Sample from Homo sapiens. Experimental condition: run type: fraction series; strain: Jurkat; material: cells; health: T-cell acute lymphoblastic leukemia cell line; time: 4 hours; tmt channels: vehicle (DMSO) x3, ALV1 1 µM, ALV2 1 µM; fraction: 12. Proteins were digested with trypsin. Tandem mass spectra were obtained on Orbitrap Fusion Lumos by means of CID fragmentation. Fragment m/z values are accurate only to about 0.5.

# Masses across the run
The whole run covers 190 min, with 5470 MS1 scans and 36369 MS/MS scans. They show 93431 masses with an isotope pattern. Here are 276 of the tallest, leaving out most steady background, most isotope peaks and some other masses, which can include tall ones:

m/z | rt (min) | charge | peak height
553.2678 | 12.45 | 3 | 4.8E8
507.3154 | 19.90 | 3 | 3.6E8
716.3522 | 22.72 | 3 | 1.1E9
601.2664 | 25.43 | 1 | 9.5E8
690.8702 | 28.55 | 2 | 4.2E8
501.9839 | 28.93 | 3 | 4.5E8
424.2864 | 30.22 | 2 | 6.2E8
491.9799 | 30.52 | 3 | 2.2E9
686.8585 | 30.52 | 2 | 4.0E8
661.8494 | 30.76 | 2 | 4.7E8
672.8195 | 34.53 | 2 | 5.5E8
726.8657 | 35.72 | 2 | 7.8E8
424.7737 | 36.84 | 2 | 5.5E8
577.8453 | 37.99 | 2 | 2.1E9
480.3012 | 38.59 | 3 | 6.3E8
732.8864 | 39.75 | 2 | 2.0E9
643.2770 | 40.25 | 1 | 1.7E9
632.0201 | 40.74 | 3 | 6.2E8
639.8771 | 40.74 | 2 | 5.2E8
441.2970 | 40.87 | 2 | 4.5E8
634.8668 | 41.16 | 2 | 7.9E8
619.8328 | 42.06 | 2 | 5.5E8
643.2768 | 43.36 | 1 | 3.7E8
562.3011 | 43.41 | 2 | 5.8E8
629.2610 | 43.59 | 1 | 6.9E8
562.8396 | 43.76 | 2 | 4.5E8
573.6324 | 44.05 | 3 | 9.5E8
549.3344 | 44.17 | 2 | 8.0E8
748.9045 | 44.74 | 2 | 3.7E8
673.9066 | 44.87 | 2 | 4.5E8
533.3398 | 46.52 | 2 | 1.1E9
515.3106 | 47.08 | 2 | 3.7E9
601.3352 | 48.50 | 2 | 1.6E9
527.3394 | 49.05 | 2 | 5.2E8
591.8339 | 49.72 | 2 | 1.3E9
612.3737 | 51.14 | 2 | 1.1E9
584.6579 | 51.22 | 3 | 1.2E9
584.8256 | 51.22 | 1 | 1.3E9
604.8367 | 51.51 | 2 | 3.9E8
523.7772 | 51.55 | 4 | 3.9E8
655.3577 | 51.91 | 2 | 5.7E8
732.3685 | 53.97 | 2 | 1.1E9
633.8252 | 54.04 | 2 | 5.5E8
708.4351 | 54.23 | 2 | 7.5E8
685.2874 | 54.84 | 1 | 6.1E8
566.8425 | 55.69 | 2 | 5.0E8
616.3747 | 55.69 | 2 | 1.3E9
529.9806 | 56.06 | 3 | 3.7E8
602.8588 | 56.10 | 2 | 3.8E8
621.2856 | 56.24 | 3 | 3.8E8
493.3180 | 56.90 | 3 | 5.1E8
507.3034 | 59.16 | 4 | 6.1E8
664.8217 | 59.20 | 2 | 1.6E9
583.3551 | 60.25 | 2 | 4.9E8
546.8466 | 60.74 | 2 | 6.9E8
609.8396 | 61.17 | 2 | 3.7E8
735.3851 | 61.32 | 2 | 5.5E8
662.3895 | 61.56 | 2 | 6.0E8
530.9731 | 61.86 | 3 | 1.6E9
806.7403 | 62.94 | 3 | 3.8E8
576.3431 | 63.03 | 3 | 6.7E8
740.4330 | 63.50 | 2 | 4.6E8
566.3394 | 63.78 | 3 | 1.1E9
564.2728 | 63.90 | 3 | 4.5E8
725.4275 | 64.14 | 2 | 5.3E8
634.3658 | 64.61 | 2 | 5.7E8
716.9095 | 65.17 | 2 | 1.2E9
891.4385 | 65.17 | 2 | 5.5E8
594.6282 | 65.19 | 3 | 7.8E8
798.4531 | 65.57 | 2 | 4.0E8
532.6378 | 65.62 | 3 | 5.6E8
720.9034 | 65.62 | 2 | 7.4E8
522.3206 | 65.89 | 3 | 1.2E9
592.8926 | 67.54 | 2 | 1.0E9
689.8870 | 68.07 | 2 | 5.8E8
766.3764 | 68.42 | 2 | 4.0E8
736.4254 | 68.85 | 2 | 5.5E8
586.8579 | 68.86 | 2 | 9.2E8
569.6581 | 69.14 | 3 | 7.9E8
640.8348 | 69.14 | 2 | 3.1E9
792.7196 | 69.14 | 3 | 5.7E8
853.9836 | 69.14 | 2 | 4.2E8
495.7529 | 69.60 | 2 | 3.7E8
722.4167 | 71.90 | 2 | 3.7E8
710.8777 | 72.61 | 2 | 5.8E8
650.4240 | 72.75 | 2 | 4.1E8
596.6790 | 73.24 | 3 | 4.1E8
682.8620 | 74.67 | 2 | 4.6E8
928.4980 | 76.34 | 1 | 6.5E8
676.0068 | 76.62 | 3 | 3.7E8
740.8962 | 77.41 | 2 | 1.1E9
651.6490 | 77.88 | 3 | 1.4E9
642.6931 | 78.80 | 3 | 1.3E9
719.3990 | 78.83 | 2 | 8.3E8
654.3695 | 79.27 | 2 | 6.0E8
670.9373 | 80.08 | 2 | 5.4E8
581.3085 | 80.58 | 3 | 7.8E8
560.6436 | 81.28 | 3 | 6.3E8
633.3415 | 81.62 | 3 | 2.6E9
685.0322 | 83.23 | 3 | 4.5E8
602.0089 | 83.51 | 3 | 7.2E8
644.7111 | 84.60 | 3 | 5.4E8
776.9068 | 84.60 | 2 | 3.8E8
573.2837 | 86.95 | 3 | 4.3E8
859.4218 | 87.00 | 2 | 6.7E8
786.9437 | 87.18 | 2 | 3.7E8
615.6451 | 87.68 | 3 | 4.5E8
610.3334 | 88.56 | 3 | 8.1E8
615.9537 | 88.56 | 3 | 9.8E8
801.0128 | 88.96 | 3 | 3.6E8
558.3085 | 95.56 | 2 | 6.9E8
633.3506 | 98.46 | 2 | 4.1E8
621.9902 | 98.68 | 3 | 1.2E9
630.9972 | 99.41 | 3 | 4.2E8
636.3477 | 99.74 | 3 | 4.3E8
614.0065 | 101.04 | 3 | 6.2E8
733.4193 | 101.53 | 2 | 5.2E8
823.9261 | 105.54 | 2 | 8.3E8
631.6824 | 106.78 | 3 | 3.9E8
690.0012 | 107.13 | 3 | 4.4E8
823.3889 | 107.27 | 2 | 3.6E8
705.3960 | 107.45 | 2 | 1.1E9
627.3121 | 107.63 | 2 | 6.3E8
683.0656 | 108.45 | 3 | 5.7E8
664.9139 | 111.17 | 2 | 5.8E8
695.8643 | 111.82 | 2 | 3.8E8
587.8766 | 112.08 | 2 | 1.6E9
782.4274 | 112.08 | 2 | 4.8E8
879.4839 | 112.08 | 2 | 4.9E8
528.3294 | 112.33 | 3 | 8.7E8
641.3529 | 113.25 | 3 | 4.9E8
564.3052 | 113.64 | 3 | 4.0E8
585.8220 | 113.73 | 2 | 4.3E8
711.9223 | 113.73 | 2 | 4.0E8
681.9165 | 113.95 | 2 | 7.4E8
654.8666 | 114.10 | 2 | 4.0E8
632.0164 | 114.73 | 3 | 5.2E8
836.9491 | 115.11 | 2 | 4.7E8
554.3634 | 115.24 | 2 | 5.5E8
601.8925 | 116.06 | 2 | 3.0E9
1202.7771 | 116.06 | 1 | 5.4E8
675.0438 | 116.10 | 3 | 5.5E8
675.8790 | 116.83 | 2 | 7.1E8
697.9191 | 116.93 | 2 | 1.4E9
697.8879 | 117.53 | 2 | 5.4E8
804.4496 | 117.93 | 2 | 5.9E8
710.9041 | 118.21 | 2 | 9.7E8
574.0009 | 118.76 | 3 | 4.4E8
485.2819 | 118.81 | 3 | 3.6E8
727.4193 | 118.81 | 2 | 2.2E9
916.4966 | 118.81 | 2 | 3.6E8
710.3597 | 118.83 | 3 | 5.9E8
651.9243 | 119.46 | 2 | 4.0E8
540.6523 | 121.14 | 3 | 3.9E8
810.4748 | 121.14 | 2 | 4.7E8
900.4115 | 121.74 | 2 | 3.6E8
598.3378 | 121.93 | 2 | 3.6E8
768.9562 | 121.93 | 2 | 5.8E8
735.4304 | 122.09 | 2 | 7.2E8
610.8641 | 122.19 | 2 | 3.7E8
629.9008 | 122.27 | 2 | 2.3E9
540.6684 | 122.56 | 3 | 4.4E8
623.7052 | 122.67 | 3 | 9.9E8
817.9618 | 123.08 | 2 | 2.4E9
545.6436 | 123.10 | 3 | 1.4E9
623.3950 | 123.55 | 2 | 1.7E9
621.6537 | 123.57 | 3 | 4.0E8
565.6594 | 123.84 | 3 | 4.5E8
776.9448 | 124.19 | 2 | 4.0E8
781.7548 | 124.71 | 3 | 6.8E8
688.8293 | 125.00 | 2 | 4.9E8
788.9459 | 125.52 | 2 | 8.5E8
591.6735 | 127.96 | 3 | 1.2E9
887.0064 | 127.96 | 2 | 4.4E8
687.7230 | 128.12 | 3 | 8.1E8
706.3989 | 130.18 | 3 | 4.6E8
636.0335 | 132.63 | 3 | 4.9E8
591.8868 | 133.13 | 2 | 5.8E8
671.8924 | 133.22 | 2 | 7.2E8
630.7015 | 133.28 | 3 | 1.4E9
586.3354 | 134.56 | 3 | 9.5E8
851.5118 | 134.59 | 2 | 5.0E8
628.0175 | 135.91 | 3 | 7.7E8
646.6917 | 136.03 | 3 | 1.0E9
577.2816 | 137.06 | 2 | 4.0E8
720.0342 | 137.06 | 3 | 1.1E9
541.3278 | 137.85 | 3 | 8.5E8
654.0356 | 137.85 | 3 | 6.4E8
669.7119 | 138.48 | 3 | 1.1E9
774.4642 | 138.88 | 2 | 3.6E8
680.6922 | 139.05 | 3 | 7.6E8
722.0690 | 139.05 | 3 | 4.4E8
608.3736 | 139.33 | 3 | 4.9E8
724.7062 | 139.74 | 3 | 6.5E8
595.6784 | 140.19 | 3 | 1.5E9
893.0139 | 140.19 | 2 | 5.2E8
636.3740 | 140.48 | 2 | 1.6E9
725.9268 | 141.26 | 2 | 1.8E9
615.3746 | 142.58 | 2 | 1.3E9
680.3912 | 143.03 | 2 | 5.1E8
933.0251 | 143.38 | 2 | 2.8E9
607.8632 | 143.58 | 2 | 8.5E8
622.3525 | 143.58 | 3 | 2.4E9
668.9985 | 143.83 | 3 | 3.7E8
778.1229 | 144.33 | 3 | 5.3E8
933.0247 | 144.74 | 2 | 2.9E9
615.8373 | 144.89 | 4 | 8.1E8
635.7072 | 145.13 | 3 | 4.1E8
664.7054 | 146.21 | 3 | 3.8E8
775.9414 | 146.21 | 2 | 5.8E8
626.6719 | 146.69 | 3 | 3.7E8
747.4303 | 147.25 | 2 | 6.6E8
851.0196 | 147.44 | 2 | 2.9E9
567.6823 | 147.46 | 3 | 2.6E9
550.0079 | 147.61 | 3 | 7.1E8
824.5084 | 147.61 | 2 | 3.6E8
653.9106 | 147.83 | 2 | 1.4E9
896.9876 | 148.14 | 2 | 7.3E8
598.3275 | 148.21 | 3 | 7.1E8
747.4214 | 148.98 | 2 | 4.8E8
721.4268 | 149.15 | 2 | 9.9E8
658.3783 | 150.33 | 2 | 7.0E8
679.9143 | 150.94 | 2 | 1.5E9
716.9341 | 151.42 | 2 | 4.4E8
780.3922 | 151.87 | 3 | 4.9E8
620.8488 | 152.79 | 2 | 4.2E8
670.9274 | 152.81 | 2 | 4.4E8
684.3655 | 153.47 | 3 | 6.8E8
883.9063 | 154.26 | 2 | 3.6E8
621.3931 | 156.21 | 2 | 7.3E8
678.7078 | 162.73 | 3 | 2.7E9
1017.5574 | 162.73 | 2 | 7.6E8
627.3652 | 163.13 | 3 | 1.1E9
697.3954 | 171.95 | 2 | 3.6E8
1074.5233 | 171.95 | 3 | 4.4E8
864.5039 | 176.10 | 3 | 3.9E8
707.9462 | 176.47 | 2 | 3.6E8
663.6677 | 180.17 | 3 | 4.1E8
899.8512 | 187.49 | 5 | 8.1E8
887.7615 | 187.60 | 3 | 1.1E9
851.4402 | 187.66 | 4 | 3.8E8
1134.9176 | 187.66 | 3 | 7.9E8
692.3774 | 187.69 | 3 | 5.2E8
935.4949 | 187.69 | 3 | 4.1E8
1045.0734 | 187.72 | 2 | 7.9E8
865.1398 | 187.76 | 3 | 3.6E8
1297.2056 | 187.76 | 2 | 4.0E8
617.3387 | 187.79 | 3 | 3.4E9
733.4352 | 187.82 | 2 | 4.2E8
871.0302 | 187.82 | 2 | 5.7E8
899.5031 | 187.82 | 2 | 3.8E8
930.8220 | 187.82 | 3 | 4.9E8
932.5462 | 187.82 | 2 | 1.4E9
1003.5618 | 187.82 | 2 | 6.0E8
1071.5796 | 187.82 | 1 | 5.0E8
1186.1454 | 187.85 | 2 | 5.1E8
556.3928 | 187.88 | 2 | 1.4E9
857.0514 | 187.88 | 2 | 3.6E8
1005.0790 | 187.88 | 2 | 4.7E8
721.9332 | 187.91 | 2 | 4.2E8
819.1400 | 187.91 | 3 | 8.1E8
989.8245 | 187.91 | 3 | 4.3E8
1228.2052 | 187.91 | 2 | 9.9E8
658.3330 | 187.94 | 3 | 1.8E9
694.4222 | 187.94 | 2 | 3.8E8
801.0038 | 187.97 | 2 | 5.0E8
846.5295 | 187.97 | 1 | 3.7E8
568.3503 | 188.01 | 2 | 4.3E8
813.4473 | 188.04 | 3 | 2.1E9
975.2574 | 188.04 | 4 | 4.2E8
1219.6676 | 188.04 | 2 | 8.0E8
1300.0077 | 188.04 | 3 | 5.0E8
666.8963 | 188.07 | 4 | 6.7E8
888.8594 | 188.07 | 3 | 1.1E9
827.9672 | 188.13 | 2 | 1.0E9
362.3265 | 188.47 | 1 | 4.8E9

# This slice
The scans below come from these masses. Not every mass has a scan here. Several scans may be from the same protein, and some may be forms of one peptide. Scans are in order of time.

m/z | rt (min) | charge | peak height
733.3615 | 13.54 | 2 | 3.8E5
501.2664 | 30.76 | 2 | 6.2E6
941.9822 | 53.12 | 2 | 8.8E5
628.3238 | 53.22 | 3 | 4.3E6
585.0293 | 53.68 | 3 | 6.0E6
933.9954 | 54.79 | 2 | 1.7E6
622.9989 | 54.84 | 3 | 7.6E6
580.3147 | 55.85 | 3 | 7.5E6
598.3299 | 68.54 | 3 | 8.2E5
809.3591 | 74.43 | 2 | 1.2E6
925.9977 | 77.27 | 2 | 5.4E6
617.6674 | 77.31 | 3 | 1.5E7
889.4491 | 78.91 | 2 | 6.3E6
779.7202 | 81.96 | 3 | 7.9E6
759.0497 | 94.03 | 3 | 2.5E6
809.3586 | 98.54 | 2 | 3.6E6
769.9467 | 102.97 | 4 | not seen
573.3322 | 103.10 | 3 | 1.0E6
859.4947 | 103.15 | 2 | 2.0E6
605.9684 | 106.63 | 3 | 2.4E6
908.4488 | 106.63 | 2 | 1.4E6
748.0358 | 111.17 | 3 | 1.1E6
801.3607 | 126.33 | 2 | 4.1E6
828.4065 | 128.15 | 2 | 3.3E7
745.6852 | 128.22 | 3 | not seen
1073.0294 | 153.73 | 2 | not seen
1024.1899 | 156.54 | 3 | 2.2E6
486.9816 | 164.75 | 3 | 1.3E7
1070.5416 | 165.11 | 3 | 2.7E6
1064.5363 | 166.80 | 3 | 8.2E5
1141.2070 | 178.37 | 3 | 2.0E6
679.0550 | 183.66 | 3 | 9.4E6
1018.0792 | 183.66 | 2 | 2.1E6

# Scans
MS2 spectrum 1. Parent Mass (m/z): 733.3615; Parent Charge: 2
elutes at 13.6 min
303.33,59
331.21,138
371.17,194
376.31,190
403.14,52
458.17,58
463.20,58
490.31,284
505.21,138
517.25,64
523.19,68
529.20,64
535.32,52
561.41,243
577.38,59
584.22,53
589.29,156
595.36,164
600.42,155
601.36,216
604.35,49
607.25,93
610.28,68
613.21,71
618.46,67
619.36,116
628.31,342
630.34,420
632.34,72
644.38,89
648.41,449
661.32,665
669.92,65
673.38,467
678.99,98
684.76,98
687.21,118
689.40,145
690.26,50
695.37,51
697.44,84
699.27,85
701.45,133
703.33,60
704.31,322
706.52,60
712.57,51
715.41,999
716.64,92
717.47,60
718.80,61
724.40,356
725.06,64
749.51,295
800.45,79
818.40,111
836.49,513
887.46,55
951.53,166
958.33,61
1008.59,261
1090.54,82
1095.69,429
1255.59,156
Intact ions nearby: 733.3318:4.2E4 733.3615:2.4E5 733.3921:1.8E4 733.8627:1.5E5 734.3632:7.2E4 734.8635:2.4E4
Marked peaks: none
Suggested sequence: unknown

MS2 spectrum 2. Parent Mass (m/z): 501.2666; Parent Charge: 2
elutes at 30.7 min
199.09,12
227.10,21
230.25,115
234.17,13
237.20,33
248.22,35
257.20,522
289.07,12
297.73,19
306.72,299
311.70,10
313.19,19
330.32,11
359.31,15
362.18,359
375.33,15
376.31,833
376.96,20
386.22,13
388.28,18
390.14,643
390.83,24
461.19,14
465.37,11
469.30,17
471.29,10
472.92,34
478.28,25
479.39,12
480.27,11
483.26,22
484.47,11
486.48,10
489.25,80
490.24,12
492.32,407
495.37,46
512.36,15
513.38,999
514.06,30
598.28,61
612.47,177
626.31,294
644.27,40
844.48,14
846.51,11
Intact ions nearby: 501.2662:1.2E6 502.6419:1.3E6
Marked peaks: none
Suggested sequence: not identified

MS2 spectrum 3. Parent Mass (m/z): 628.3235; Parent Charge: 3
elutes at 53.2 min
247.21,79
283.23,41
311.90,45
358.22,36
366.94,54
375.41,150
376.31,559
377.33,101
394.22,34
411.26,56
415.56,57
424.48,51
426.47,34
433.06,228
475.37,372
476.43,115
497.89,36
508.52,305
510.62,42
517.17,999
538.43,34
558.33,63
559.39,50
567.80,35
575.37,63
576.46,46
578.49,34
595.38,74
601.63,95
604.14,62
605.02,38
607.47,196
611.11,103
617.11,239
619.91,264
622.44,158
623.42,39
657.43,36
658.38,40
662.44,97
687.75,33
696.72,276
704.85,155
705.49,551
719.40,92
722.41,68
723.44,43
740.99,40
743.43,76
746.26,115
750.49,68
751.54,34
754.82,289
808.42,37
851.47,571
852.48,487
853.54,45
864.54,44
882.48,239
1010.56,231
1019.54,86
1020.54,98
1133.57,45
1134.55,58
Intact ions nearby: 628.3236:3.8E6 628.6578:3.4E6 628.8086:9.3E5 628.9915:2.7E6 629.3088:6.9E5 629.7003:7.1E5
Marked peaks:
517.17 y7++
851.47 b5
376.31 y1
475.37 y2
754.82 b11++
433.06 y5++
622.44 y3
704.85 b10++
476.43 y2 13C
377.33 y1 13C
1019.54 b7
750.49 y4
722.41 b4
575.37 b3
1133.57 b8
311.90 y3++
864.54 y5
623.42 y3 13C
751.54 y4 13C
Suggested sequence: [TMT6plex]-NAC[Carbamidomethyl]FEPANQM[Oxidation]VK[TMT6plex] (high)

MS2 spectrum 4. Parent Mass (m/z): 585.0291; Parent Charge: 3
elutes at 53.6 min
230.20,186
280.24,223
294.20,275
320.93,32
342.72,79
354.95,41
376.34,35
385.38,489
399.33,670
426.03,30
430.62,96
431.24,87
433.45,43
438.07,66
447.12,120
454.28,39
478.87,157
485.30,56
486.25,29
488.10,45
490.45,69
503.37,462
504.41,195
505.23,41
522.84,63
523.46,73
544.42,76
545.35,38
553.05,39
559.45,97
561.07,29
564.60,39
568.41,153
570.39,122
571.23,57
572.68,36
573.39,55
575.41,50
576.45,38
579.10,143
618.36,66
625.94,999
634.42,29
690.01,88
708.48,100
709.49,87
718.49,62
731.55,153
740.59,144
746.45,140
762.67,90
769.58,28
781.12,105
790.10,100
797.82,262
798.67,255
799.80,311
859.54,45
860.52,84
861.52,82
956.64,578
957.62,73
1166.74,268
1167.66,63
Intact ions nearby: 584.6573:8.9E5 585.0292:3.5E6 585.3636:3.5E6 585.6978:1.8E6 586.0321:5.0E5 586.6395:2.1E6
Marked peaks:
625.94 b7++
399.33 b3++
956.64 y8
503.37 y4
294.20 b1++
1166.74 y10
478.87 y8++
731.55 b9-H2O++
568.41 b6++
740.59 b9++
579.10 precursor-H2O+++
746.45 y6
781.12 b10-H2O++
790.10 b10++
559.45 b6-H2O++ or a1
430.62 y7++
690.01 b8++
957.62 y8 13C
618.36 y5
1167.66 y10 13C
485.30 y4-H2O
859.54 y7
769.58 a3
Suggested sequence: [TMT6plex]-K[TMT6plex]PIPLQDQTVR (high)

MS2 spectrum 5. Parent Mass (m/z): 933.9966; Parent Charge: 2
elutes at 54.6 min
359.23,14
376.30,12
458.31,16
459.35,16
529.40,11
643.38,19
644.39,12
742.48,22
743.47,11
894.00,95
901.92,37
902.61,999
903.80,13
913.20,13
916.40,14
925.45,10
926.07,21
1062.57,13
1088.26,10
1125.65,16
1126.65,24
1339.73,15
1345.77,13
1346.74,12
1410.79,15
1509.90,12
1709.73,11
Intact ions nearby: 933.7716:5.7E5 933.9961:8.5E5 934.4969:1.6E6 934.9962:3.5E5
Marked peaks:
902.61 b6
1126.65 b8-H2O
742.48 b5
643.38 b4
458.31 b2
903.80 b6 13C
376.30 y1
743.47 b5 13C
529.40 b3
Suggested sequence: [TMT6plex]-EVANVC[Carbamidomethyl]NQSLM[Oxidation]K[TMT6plex] (high)

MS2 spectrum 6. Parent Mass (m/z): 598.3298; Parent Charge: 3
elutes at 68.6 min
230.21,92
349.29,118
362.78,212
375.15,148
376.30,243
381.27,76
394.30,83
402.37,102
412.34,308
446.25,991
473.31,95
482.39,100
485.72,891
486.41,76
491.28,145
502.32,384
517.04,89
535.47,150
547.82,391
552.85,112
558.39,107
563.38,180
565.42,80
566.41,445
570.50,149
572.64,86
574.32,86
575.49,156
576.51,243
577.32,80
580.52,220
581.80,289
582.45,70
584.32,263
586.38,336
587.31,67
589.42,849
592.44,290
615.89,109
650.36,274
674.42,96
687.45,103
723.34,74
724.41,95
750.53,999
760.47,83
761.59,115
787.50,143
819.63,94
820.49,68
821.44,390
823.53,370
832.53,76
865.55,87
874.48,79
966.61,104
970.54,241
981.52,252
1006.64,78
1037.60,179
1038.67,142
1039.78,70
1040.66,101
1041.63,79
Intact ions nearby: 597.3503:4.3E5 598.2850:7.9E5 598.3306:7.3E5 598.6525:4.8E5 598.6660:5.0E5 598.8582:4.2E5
Marked peaks:
592.44 precursor-H2O+++
650.36 y6
580.52 b4-H2O
563.38 y5
570.50 a4
787.50 y7
349.29 y3
761.59 b5
615.89 b10++
517.04 y10++
572.64 b9++
394.30 y7++
874.48 y8
1006.64 b8
832.53 b6
381.27 b5++
723.34 b12++
Suggested sequence: [TMT6plex]-AALLYASSHSTLSSR (fairly high)

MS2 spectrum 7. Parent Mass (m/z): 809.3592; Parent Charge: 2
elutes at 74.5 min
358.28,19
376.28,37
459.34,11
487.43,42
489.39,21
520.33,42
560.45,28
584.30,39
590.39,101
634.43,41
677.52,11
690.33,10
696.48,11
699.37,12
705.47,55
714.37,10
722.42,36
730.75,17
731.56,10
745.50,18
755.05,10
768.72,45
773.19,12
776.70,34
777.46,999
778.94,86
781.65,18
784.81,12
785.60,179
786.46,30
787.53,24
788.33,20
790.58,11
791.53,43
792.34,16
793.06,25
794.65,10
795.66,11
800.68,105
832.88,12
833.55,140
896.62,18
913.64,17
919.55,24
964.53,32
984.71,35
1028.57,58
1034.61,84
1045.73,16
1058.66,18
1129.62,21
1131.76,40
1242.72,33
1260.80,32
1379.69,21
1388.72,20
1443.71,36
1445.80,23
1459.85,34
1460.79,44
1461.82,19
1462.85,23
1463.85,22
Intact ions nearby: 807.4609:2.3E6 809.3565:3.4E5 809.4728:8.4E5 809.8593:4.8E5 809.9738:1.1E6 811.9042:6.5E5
Marked peaks:
800.68 precursor-H2O++
590.39 b3
1034.61 b7
1028.57 y8
584.30 y4
1443.71 b10
919.55 b6
Suggested sequence: [TMT6plex]-MNDSLEDM[Oxidation]FDR (fairly high)

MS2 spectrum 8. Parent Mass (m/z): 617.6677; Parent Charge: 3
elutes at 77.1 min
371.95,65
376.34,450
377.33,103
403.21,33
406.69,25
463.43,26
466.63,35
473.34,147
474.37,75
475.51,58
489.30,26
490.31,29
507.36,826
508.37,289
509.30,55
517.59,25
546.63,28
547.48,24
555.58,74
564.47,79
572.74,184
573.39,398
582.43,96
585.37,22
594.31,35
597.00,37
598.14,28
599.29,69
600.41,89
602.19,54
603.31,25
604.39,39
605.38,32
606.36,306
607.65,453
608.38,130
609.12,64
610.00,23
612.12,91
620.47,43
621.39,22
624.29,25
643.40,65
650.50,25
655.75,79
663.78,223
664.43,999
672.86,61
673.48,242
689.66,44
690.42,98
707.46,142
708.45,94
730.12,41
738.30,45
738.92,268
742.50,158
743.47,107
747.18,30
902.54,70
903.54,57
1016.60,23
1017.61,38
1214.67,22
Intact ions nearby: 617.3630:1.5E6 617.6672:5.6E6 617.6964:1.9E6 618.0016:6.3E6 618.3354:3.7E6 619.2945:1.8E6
Against scan 5, the neutral mass is about 16.00 Da lighter. Shared peaks include scan 5's b4, b5, b6 and y1.
Marked peaks:
507.36 y2
607.65 b9-H2O++
376.34 y1
508.37 y2 13C
663.78 b10-H2O++
572.74 b8++
742.50 b5
707.46 y4
377.33 y1 13C
690.42 y4-NH3
612.12 precursor-H2O+++
902.54 b6
643.40 b4
672.86 b10++
620.47 y3
747.18 y11++
490.31 y2-NH3
489.30 y2-H2O
1016.60 b7
621.39 y3 13C
Suggested sequence: [TMT6plex]-EVANVC[Carbamidomethyl]NQSLMK[TMT6plex] (high)

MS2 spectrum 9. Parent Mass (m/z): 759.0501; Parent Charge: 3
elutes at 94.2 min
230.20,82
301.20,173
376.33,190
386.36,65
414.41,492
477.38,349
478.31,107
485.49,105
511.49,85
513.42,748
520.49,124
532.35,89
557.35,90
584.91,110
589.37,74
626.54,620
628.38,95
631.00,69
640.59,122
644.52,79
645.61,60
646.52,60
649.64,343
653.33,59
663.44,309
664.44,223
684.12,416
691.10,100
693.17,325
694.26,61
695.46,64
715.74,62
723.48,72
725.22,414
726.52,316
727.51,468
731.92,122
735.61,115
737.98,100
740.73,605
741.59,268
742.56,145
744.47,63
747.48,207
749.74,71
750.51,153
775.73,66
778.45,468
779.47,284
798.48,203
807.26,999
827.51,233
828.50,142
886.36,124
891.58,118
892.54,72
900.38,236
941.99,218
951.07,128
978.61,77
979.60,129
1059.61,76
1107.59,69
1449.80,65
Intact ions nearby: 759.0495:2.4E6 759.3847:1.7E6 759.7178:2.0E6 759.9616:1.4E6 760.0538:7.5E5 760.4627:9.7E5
Marked peaks:
807.26 b12++
414.41 b5++
778.45 y4
684.12 b10-H2O++
725.22 y10++
477.38 y2
649.64 b9++
693.17 b10++
726.52 b4
663.44 y3
779.47 y4 13C
827.51 b5
376.33 y1
828.50 b5 13C
520.49 b7++
640.59 b9-H2O++
891.58 y5
584.91 b8++
478.31 y2 13C
511.49 b7-H2O++
978.61 y6
589.37 b3
892.54 y5 13C
749.74 b11++
1107.59 y7
775.73 y11++
646.52 y3-NH3
Suggested sequence: [TMT6plex]-MVEHTPDEESIDWTK[TMT6plex] (high)

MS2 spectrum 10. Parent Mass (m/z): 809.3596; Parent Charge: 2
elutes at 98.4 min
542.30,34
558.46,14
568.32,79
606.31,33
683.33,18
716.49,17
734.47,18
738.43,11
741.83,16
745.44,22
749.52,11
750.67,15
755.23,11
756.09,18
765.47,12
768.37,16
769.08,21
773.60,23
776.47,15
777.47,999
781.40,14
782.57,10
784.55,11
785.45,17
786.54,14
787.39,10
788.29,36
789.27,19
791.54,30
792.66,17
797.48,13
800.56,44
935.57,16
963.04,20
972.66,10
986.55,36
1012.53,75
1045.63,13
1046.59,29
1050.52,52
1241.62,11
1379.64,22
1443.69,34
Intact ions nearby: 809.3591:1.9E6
Marked peaks:
568.32 y4
1012.53 y8
1050.52 b7
800.56 precursor-H2O++
788.29 b5-H2O
1443.69 b10
606.31 b3
789.27 b5-H2O 13C
Suggested sequence: [TMT6plex]-M[Oxidation]NDSLEDMFDR (high)

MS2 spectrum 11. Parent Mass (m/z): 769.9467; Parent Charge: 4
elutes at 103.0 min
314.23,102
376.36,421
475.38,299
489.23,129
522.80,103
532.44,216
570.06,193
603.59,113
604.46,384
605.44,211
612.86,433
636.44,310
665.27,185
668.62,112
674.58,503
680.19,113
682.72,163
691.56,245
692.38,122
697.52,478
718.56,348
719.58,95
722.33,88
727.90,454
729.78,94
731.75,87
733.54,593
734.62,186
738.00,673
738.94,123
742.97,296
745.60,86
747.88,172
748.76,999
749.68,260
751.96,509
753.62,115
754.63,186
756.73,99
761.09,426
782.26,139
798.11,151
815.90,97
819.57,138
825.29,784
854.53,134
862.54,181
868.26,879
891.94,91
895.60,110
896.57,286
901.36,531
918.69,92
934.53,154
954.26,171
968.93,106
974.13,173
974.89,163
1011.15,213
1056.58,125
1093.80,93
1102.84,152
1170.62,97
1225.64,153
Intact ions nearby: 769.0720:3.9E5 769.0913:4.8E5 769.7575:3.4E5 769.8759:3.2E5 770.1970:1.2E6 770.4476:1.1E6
Marked peaks:
868.26 b16+++
825.29 b15+++
733.54 y4
901.36 b17+++
674.58 b12+++
727.90 b13+++
612.86 b10+++
376.36 y1
604.46 y3
636.44 b11+++
475.38 y2
896.57 y5
1011.15 b12++
734.62 y4 13C
665.27 b6++
954.26 b11++
798.11 b8++ or y11-NH3++
854.53 b9++
1056.58 y6
1170.62 y7
918.69 b10++
Suggested sequence: [TMT6plex]-K[TMT6plex]LTGIK[TMT6plex]HELQANC[Carbamidomethyl]YEEVK[TMT6plex] (high)

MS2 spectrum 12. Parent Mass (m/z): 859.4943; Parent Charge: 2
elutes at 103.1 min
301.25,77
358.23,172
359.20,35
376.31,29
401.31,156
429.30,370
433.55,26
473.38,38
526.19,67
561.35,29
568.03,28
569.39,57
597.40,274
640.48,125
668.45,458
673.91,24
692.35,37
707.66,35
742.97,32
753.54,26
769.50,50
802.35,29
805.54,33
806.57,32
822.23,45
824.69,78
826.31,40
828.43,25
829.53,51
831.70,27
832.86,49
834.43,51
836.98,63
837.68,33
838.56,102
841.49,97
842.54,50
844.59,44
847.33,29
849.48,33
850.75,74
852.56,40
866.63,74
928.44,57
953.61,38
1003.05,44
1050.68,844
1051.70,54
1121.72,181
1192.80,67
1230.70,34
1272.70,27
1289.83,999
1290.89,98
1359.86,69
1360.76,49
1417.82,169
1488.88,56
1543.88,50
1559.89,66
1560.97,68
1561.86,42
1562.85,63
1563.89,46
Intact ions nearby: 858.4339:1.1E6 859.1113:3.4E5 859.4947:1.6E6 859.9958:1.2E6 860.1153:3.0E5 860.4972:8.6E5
Marked peaks:
1289.83 y13
1050.68 y10
668.45 b6
429.30 b3
597.40 b5
1121.72 y11
358.23 b2
1417.82 y15
401.31 a3
640.48 a6
1290.89 y13 13C
301.25 b1
866.63 y8
1359.86 b13
1192.80 y12
569.39 a5
1051.70 y10 13C
834.43 b8-H2O
769.50 y7
1543.88 b15
852.56 b8
953.61 y9
1230.70 b12
849.48 y8-NH3
561.35 y11++
1272.70 y13-NH3
Suggested sequence: [TMT6plex]-AGAPAAPSPPALELAR (high)

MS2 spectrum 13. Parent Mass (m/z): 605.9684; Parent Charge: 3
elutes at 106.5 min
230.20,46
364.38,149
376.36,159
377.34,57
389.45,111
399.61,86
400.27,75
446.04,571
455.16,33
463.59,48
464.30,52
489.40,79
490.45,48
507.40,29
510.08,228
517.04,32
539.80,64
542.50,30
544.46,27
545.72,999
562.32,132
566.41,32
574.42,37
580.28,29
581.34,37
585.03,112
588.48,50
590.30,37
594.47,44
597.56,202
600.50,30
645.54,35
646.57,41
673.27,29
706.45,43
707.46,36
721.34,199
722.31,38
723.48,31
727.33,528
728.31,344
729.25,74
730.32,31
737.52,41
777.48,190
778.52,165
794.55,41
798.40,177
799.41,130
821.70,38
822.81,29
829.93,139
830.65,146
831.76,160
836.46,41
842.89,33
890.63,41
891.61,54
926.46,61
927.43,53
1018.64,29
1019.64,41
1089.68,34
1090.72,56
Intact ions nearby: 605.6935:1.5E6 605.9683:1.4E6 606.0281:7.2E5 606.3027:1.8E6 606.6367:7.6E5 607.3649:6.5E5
Marked peaks:
545.72 b8++
446.04 b6++
727.33 y6
510.08 b7++
777.48 b5
798.40 y7
364.38 y6++
585.03 b9-H2O++
389.45 b5++
399.61 y7++
926.46 y8
706.45 b4
890.63 b6
1089.68 b8
1018.64 b7
Suggested sequence: [TMT6plex]-TVFEALQAPAC[Carbamidomethyl]HEN (high)

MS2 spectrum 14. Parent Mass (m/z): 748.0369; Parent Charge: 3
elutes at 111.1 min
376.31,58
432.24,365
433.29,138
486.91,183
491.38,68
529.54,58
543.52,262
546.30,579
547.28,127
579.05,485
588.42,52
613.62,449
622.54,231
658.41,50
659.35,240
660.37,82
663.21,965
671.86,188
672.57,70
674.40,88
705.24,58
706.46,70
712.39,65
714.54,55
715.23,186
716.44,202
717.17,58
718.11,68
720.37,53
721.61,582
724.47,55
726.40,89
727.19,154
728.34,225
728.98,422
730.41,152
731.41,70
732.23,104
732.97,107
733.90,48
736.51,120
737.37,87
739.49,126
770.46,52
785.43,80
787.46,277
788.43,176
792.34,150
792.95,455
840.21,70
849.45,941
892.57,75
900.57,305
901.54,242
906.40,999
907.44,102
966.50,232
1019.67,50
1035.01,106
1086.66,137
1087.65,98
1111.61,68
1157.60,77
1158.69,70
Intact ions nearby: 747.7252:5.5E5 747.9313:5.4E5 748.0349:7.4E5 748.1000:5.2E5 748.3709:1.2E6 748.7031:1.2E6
Marked peaks:
906.40 y16++ or b15++
546.30 y4
579.05 b9++
432.24 y3 or b2
900.57 y7
787.46 y6
543.52 b8++
659.35 y5
622.54 b10++
728.34 b12++
671.86 b11++
486.91 b7++
788.43 y6 13C
792.34 b13++
1086.66 y9
547.28 y4 13C
1087.65 y9 13C
660.37 y5 13C
1157.60 y10
1158.69 y10 13C
770.46 y6-NH3
Suggested sequence: [TMT6plex]-SDHGGC[Carbamidomethyl]ELASVLQLNPC[Carbamidomethyl]R (high)

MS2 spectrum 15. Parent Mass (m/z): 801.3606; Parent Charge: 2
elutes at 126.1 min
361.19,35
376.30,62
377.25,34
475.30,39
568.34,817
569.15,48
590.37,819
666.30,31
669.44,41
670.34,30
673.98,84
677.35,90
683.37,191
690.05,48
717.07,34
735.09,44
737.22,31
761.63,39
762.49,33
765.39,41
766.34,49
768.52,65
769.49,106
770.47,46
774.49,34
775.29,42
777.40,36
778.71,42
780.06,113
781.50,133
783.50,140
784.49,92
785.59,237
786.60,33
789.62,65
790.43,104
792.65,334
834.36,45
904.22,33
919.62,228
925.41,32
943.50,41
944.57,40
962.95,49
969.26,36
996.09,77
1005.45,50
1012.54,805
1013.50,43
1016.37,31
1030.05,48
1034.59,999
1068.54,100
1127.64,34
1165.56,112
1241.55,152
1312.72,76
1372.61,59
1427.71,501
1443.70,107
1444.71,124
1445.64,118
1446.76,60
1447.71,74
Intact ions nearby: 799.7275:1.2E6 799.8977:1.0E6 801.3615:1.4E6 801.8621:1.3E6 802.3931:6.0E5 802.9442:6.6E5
Relative to scan 7, the neutral mass is about 16.00 Da lighter. The peaks in common include scan 7's b3, b6 and b7. Shifted by that mass: that scan's b10 to 1427.71, y4 to 568.34, y8 to 1012.54.
Marked peaks:
1034.59 b7
590.37 b3
568.34 y4
1012.54 y8
1427.71 b10
792.65 precursor-H2O++
919.62 b6
683.37 y5
1241.55 y10
1165.56 b8
790.43 b5
677.35 b4
1312.72 b9
569.15 y4 13C
1013.50 y8 13C
475.30 b2
361.19 b1
1127.64 y9
925.41 y7
666.30 y5-NH3
Suggested sequence: [TMT6plex]-MNDSLEDMFDR (high)

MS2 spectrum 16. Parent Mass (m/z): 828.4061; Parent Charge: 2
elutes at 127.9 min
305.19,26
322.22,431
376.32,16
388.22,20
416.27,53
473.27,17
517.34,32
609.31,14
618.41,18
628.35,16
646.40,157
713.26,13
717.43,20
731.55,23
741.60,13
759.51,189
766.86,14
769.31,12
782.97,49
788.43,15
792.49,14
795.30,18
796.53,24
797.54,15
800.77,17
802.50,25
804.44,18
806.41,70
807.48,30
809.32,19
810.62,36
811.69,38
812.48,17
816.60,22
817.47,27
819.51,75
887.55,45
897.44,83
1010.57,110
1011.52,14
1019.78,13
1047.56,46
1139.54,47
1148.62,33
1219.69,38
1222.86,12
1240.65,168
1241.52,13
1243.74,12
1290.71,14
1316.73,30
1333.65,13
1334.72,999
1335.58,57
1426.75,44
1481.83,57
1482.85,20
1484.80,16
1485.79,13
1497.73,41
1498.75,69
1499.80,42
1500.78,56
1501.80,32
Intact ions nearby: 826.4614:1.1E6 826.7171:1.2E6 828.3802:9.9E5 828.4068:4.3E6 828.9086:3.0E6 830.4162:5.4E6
Marked peaks:
1334.72 b10
322.22 y2
759.51 b4
1240.65 y11
646.40 b3
1010.57 y9
897.44 y8
819.51 precursor-H2O++
1481.83 b11
1335.58 b10 13C
416.27 b1
1139.54 y10
1047.56 b7
887.55 b6
1219.69 b9
1148.62 b8
517.34 b2
1316.73 b10-H2O
305.19 y2-NH3
802.50 a5
731.55 a4
1482.85 b11 13C
1011.52 y9 13C
609.31 y5
1241.52 y11 13C
Suggested sequence: [TMT6plex]-WTELAGC[Carbamidomethyl]TADFR (high)

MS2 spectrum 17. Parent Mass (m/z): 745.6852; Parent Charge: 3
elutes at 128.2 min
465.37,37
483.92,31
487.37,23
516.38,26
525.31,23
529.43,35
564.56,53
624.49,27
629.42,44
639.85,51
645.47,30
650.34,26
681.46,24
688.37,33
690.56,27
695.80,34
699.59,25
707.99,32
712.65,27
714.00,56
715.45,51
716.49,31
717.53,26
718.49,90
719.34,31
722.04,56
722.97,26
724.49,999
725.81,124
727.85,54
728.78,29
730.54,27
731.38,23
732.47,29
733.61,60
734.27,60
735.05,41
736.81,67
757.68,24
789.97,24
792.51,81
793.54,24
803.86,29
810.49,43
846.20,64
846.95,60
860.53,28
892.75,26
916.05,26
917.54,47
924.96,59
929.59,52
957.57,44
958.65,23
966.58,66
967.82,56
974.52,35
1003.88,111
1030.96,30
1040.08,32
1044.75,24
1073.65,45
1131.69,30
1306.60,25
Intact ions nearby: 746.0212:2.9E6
Marked peaks:
792.51 y6
924.96 b13++
929.59 y7
639.85 y10++
629.42 y5
957.57 b6
810.49 b5
974.52 b14++
1131.69 y9
803.86 b11++
516.38 y4
650.34 b4
1306.60 b9
487.37 b3
958.65 b6 13C
Suggested sequence: [TMT6plex]-DAAYC[Carbamidomethyl]FM[Oxidation]SDHYLEVLR (high)

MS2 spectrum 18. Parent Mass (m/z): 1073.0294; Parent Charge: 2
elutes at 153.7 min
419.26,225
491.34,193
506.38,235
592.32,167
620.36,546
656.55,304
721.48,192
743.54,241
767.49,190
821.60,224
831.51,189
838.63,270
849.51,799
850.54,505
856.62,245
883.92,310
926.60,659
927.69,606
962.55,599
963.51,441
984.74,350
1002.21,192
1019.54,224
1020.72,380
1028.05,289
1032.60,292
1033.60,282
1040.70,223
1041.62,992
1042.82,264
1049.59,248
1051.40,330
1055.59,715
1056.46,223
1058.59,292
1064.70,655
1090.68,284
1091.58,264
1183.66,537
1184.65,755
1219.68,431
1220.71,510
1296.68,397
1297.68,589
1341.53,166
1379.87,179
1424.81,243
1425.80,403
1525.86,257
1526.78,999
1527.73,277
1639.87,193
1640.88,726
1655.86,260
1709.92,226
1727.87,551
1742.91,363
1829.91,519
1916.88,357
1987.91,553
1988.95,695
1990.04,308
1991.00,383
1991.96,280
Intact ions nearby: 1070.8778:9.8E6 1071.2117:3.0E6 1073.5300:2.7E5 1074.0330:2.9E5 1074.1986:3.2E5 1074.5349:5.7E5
Marked peaks:
1526.78 b11
849.51 b6
1055.59 y8
926.60 y7
962.55 b7
620.36 b4
1183.66 y9
850.54 b6 13C
963.51 b7 13C
1219.68 b9
1296.68 y10
1090.68 b8
1527.73 b11 13C
1525.86 y12
1424.81 y11
506.38 y4
1709.92 b13-NH3
419.26 y3
821.60 a6
1056.46 y8 13C
1639.87 b12
491.34 b3
721.48 b5
831.51 b6-H2O
592.32 y9++ or a4
Suggested sequence: [TMT6plex]-SSSETQIQEC[Carbamidomethyl]FLSPFR (high)

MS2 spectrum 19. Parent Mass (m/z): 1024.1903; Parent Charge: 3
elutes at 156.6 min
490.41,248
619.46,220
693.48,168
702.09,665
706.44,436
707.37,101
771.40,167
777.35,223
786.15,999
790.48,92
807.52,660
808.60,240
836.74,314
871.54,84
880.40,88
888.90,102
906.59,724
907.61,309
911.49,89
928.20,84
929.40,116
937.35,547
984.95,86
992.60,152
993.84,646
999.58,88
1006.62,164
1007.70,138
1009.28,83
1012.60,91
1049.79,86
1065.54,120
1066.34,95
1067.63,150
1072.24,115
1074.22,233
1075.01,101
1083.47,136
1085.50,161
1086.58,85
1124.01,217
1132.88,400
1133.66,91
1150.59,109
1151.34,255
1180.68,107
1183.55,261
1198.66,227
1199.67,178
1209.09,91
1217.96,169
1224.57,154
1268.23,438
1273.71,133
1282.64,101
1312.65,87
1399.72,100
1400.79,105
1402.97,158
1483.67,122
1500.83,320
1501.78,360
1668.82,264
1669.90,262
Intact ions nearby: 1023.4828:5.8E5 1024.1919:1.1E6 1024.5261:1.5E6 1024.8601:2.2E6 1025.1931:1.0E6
Marked peaks:
786.15 y13++
906.59 y6
702.09 y11++
807.52 y5
993.84 y17++
937.35 y16++
706.44 y4
1132.88 b24++
1501.78 b16 13C
1500.83 b16
836.74 y14++
907.61 y6 13C
1668.82 b18
1669.90 b18 13C
490.41 y2
808.60 y5 13C
1074.22 b23-H2O++
1198.66 b13
619.46 y3
1199.67 b13 13C
771.40 b8
1085.50 b12
1402.97 y11
1224.57 y22++
1067.63 b12-H2O
929.40 b10
1150.59 y21++
1180.68 b13-H2O
1400.79 b15 13C
707.37 y4 13C
1399.72 b15
790.48 y5-NH3 or b17-H2O++
911.49 b10-H2O
880.40 y15++
1312.65 b14
1086.58 b12 13C
928.20 y16-H2O++
Suggested sequence: SSSAGFSFGTGVINSTPAPANTIVTSENK[TMT6plex] (high)

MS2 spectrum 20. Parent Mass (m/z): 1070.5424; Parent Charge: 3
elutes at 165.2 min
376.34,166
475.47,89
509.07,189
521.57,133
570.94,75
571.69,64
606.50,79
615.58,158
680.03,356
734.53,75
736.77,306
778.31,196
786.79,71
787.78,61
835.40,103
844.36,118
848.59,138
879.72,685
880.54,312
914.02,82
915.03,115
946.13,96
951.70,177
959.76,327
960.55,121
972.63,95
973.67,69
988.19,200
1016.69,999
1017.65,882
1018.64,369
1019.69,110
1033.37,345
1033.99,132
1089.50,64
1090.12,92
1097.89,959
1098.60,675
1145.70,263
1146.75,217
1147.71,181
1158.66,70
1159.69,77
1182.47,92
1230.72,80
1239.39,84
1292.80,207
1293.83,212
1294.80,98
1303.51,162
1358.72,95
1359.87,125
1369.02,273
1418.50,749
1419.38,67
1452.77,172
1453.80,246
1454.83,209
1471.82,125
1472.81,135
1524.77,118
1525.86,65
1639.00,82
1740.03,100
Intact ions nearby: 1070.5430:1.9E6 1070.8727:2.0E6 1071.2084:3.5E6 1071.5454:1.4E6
Marked peaks:
1016.69 y7
1097.89 b17++
879.72 b14++
680.03 b10++
1033.37 b16++
959.76 b15++
736.77 b11++
1145.70 y8
1453.80 b11-H2O
1146.75 y8 13C
1293.83 b21-H2O++
1292.80 y9
509.07 y7++
1452.77 y10
376.34 y1
615.58 b9++
848.59 y5
1472.81 b11 13C
1471.82 b11
844.36 b13++
1740.03 b14-H2O
1358.72 b10
972.63 b6
475.47 y2
606.50 y3
734.53 y4
786.79 b12++
1158.66 b8
973.67 b6 13C
Suggested sequence: [TMT6plex]-AYHEQ[Deamidated]LSVAEITNAC[Carbamidomethyl]FEPANQMVK[TMT6plex] (fairly high)

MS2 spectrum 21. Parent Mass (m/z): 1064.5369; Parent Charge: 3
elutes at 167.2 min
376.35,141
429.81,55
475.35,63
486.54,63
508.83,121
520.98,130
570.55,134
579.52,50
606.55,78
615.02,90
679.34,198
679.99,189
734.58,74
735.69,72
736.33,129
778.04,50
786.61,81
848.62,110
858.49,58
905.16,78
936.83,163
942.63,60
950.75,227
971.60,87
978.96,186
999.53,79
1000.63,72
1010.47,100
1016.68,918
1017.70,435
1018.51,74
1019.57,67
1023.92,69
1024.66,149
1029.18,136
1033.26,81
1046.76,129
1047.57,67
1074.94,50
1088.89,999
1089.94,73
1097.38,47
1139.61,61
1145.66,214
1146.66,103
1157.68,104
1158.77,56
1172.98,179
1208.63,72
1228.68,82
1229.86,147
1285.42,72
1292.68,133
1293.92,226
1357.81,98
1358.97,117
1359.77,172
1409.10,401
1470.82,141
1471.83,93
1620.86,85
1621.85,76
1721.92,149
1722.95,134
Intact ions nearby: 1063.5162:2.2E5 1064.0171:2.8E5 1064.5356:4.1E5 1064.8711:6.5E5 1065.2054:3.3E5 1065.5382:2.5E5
Relative to scan 20, this peptide measures about 18.02 Da lighter. Recurring here: that scan's y2, y3, y4, y5, y7, y7++, y8 and y9. Moved by the same mass, divided by the ion's charge: that scan's b15++ to 950.75, b16++ to 1023.92, b17++ to 1088.89.
Marked peaks:
1088.89 b17++
1016.68 y7
1017.70 y7 13C
1409.10 b23++
950.75 b15++
1293.92 b21++
1145.66 y8
679.34 b10++
1172.98 b19++
1721.92 y13
1229.86 b20++
1470.82 b11
376.35 y1
1722.95 y13 13C
1292.68 y9
508.83 y7++
848.62 y5
1157.68 b8
1146.66 y8 13C
1357.81 b10
1471.83 b11 13C
615.02 b9++
971.60 b6
1620.86 y12
1228.68 b9
786.61 b12++
999.53 y7-NH3
606.55 y3
1621.85 y12 13C
734.58 y4
1023.92 b16++
475.35 y2
486.54 b6++
1139.61 b8-H2O
858.49 b5
429.81 b5++
579.52 b8++
Suggested sequence: [TMT6plex]-AYHEQLSVAEITN[Ammonia-loss]AC[Carbamidomethyl]FEPANQMVK[TMT6plex] (medium)

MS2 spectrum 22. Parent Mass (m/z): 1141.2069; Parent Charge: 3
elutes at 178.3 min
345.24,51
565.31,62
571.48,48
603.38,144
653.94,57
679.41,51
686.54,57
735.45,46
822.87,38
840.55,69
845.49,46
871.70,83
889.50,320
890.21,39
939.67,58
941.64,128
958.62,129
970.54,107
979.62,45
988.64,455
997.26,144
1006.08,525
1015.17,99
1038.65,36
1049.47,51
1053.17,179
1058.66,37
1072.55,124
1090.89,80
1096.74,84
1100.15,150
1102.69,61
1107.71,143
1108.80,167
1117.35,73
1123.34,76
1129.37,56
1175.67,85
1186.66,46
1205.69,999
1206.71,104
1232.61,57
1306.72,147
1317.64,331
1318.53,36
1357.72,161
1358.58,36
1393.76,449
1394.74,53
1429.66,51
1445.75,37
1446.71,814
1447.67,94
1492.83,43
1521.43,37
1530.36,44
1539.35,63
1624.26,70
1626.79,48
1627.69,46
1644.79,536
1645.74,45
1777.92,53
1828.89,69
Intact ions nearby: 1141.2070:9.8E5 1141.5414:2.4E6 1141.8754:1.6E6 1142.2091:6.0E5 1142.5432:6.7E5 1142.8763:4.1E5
Marked peaks:
1205.69 y11
1446.71 b12
1644.79 b14
1006.08 b18-H2O++
988.64 y19++
1393.76 y13
1317.64 b11
889.50 y17++
1053.17 y20++
1100.15 b20-H2O++
1306.72 y12
603.38 y11++
1107.71 y11-H3PO4
958.62 b7
941.64 y9
1072.55 b8
1206.71 y11 13C
1015.17 b18++
1447.67 b12 13C
1175.67 y23++
871.70 b15++
1624.26 b30++
840.55 y17-H3PO4++
1828.89 b16
939.67 y19-H3PO4++
686.54 y6
653.94 y12++
1777.92 y17
1429.66 b12-NH3
1049.47 b19-H2O++
1626.79 b14-H2O
571.48 y5
1186.66 b10
1627.69 b14-H2O 13C
845.49 b6
979.62 y19-H2O++
1645.74 b14 13C
1492.83 y14
1058.66 b19++
1318.53 b11 13C
Suggested sequence: [TMT6plex]-DPSSNDINGGMEPTPSTVSTPS[Phospho]PSADLLGLR (fairly high)

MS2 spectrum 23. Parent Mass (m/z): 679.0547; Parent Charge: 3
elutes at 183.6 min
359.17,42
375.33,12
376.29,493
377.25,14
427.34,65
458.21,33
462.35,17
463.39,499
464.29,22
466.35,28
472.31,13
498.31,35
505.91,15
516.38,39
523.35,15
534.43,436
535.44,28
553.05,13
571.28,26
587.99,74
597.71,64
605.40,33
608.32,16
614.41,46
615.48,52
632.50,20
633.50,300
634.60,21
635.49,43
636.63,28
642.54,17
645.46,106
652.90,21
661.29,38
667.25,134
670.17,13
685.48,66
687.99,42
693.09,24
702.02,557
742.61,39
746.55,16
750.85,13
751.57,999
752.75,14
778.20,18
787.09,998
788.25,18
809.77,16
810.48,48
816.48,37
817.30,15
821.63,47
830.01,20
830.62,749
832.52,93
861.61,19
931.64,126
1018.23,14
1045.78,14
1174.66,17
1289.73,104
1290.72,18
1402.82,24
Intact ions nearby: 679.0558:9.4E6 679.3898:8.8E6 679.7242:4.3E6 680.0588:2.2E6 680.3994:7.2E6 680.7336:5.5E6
Marked peaks:
751.57 b12++
787.09 b13++
830.62 b14++
702.02 b11++
463.39 y2
376.29 y1
534.43 y3
633.50 y4
667.25 y10-H2O++ or y10-NH3++
931.64 b7
645.46 b10++
1289.73 b10
832.52 b6
587.99 b9++
685.48 b5
615.48 y4-H2O
821.63 b14-H2O++
614.41 b4
516.38 y3-H2O
742.61 b12-H2O++
466.35 b7++
535.44 y3 13C
693.09 b11-H2O++
1402.82 b11
464.29 y2 13C
634.60 y4 13C
1290.72 b10 13C
1174.66 b9
377.25 y1 13C
Suggested sequence: [TMT6plex]-VDGLAFVNEDIVASK[TMT6plex] (high)

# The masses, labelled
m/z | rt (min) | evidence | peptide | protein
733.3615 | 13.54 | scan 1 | unassigned | -
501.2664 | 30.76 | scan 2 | unassigned | -
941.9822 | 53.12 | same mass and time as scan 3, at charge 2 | [TMT6plex]-NAC[Carbamidomethyl]FEPANQM[Oxidation]VK[TMT6plex] | TUBA1B (or a close relative)
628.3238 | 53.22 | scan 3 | [TMT6plex]-NAC[Carbamidomethyl]FEPANQM[Oxidation]VK[TMT6plex] | TUBA1B (or a close relative)
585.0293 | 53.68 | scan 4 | [TMT6plex]-K[TMT6plex]PIPLQDQTVR | GPATCH1
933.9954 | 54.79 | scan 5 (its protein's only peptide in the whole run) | [TMT6plex]-EVANVC[Carbamidomethyl]NQSLM[Oxidation]K[TMT6plex] | VAC14 (rests on one peptide)
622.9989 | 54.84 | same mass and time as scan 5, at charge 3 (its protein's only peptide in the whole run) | [TMT6plex]-EVANVC[Carbamidomethyl]NQSLM[Oxidation]K[TMT6plex] | VAC14 (rests on one peptide)
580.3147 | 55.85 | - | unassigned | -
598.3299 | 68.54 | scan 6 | [TMT6plex]-AALLYASSHSTLSSR | GPATCH1
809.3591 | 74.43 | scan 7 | [TMT6plex]-MNDSLEDM[Oxidation]FDR | RBBP8
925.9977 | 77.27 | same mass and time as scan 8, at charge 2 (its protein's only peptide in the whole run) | [TMT6plex]-EVANVC[Carbamidomethyl]NQSLMK[TMT6plex] | VAC14 (rests on one peptide)
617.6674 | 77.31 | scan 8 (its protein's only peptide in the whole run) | [TMT6plex]-EVANVC[Carbamidomethyl]NQSLMK[TMT6plex] | VAC14 (rests on one peptide)
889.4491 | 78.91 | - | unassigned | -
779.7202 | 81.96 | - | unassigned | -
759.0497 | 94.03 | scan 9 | [TMT6plex]-MVEHTPDEESIDWTK[TMT6plex] | LMAN2
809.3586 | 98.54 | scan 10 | [TMT6plex]-M[Oxidation]NDSLEDMFDR | RBBP8
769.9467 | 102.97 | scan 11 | [TMT6plex]-K[TMT6plex]LTGIK[TMT6plex]HELQANC[Carbamidomethyl]YEEVK[TMT6plex] | CFL1
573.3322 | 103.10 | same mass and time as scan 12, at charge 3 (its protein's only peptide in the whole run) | [TMT6plex]-AGAPAAPSPPALELAR | XXYLT1 (rests on one peptide)
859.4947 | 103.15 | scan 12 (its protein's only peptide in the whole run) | [TMT6plex]-AGAPAAPSPPALELAR | XXYLT1 (rests on one peptide)
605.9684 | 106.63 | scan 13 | [TMT6plex]-TVFEALQAPAC[Carbamidomethyl]HEN | AP2A1 (or a close relative)
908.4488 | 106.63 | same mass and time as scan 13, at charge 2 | [TMT6plex]-TVFEALQAPAC[Carbamidomethyl]HEN | AP2A1 (or a close relative)
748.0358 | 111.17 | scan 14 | [TMT6plex]-SDHGGC[Carbamidomethyl]ELASVLQLNPC[Carbamidomethyl]R | RBBP8
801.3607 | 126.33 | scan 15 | [TMT6plex]-MNDSLEDMFDR | RBBP8
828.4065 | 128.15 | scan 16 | [TMT6plex]-WTELAGC[Carbamidomethyl]TADFR | LMAN2
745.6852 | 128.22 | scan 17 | [TMT6plex]-DAAYC[Carbamidomethyl]FM[Oxidation]SDHYLEVLR | KBTBD11
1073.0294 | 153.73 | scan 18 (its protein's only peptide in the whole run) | [TMT6plex]-SSSETQIQEC[Carbamidomethyl]FLSPFR | RAD54L (rests on one peptide)
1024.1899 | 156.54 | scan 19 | SSSAGFSFGTGVINSTPAPANTIVTSENK[TMT6plex] | NUP153
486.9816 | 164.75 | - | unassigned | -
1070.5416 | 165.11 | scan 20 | [TMT6plex]-AYHEQ[Deamidated]LSVAEITNAC[Carbamidomethyl]FEPANQMVK[TMT6plex] | TUBA1B (or a close relative)
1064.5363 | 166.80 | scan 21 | [TMT6plex]-AYHEQLSVAEITN[Ammonia-loss]AC[Carbamidomethyl]FEPANQMVK[TMT6plex] (uncertain) | TUBA1B (or a close relative), if the peptide is right
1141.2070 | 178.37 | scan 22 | [TMT6plex]-DPSSNDINGGMEPTPSTVSTPS[Phospho]PSADLLGLR | AP2A1
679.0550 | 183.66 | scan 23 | [TMT6plex]-VDGLAFVNEDIVASK[TMT6plex] | LRWD1
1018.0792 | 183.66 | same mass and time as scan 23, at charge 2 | [TMT6plex]-VDGLAFVNEDIVASK[TMT6plex] | LRWD1

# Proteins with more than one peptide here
- Scans 3 and 20: 2 peptides of Tubulin alpha-1B chain (TUBA1B, P68363). These scans cover residues 281-304 of its 451 residues. Each could also come from a close relative. Scan 21 may belong here too.
- Scans 4 and 6: 2 peptides of G patch domain-containing protein 1 (GPATCH1, Q9BRR8). These scans cover residues 30-40 and 554-568 of its 931 residues.
- Scans 7, 10, 14 and 15: 2 peptides of DNA endonuclease RBBP8 (RBBP8, Q99708). These scans cover residues 618-635 and 720-730 of its 897 residues.
- Scans 9 and 16: 2 peptides of Vesicular integral-membrane protein VIP36 (LMAN2, Q12907). These scans cover residues 196-207 and 277-291 of its 356 residues.
- Scans 13 and 22: 2 peptides of AP-2 complex subunit alpha-1 (AP2A1, O95782). These scans cover residues 482-495 and 634-664 of its 977 residues. 1 of the peptides could also come from a close relative.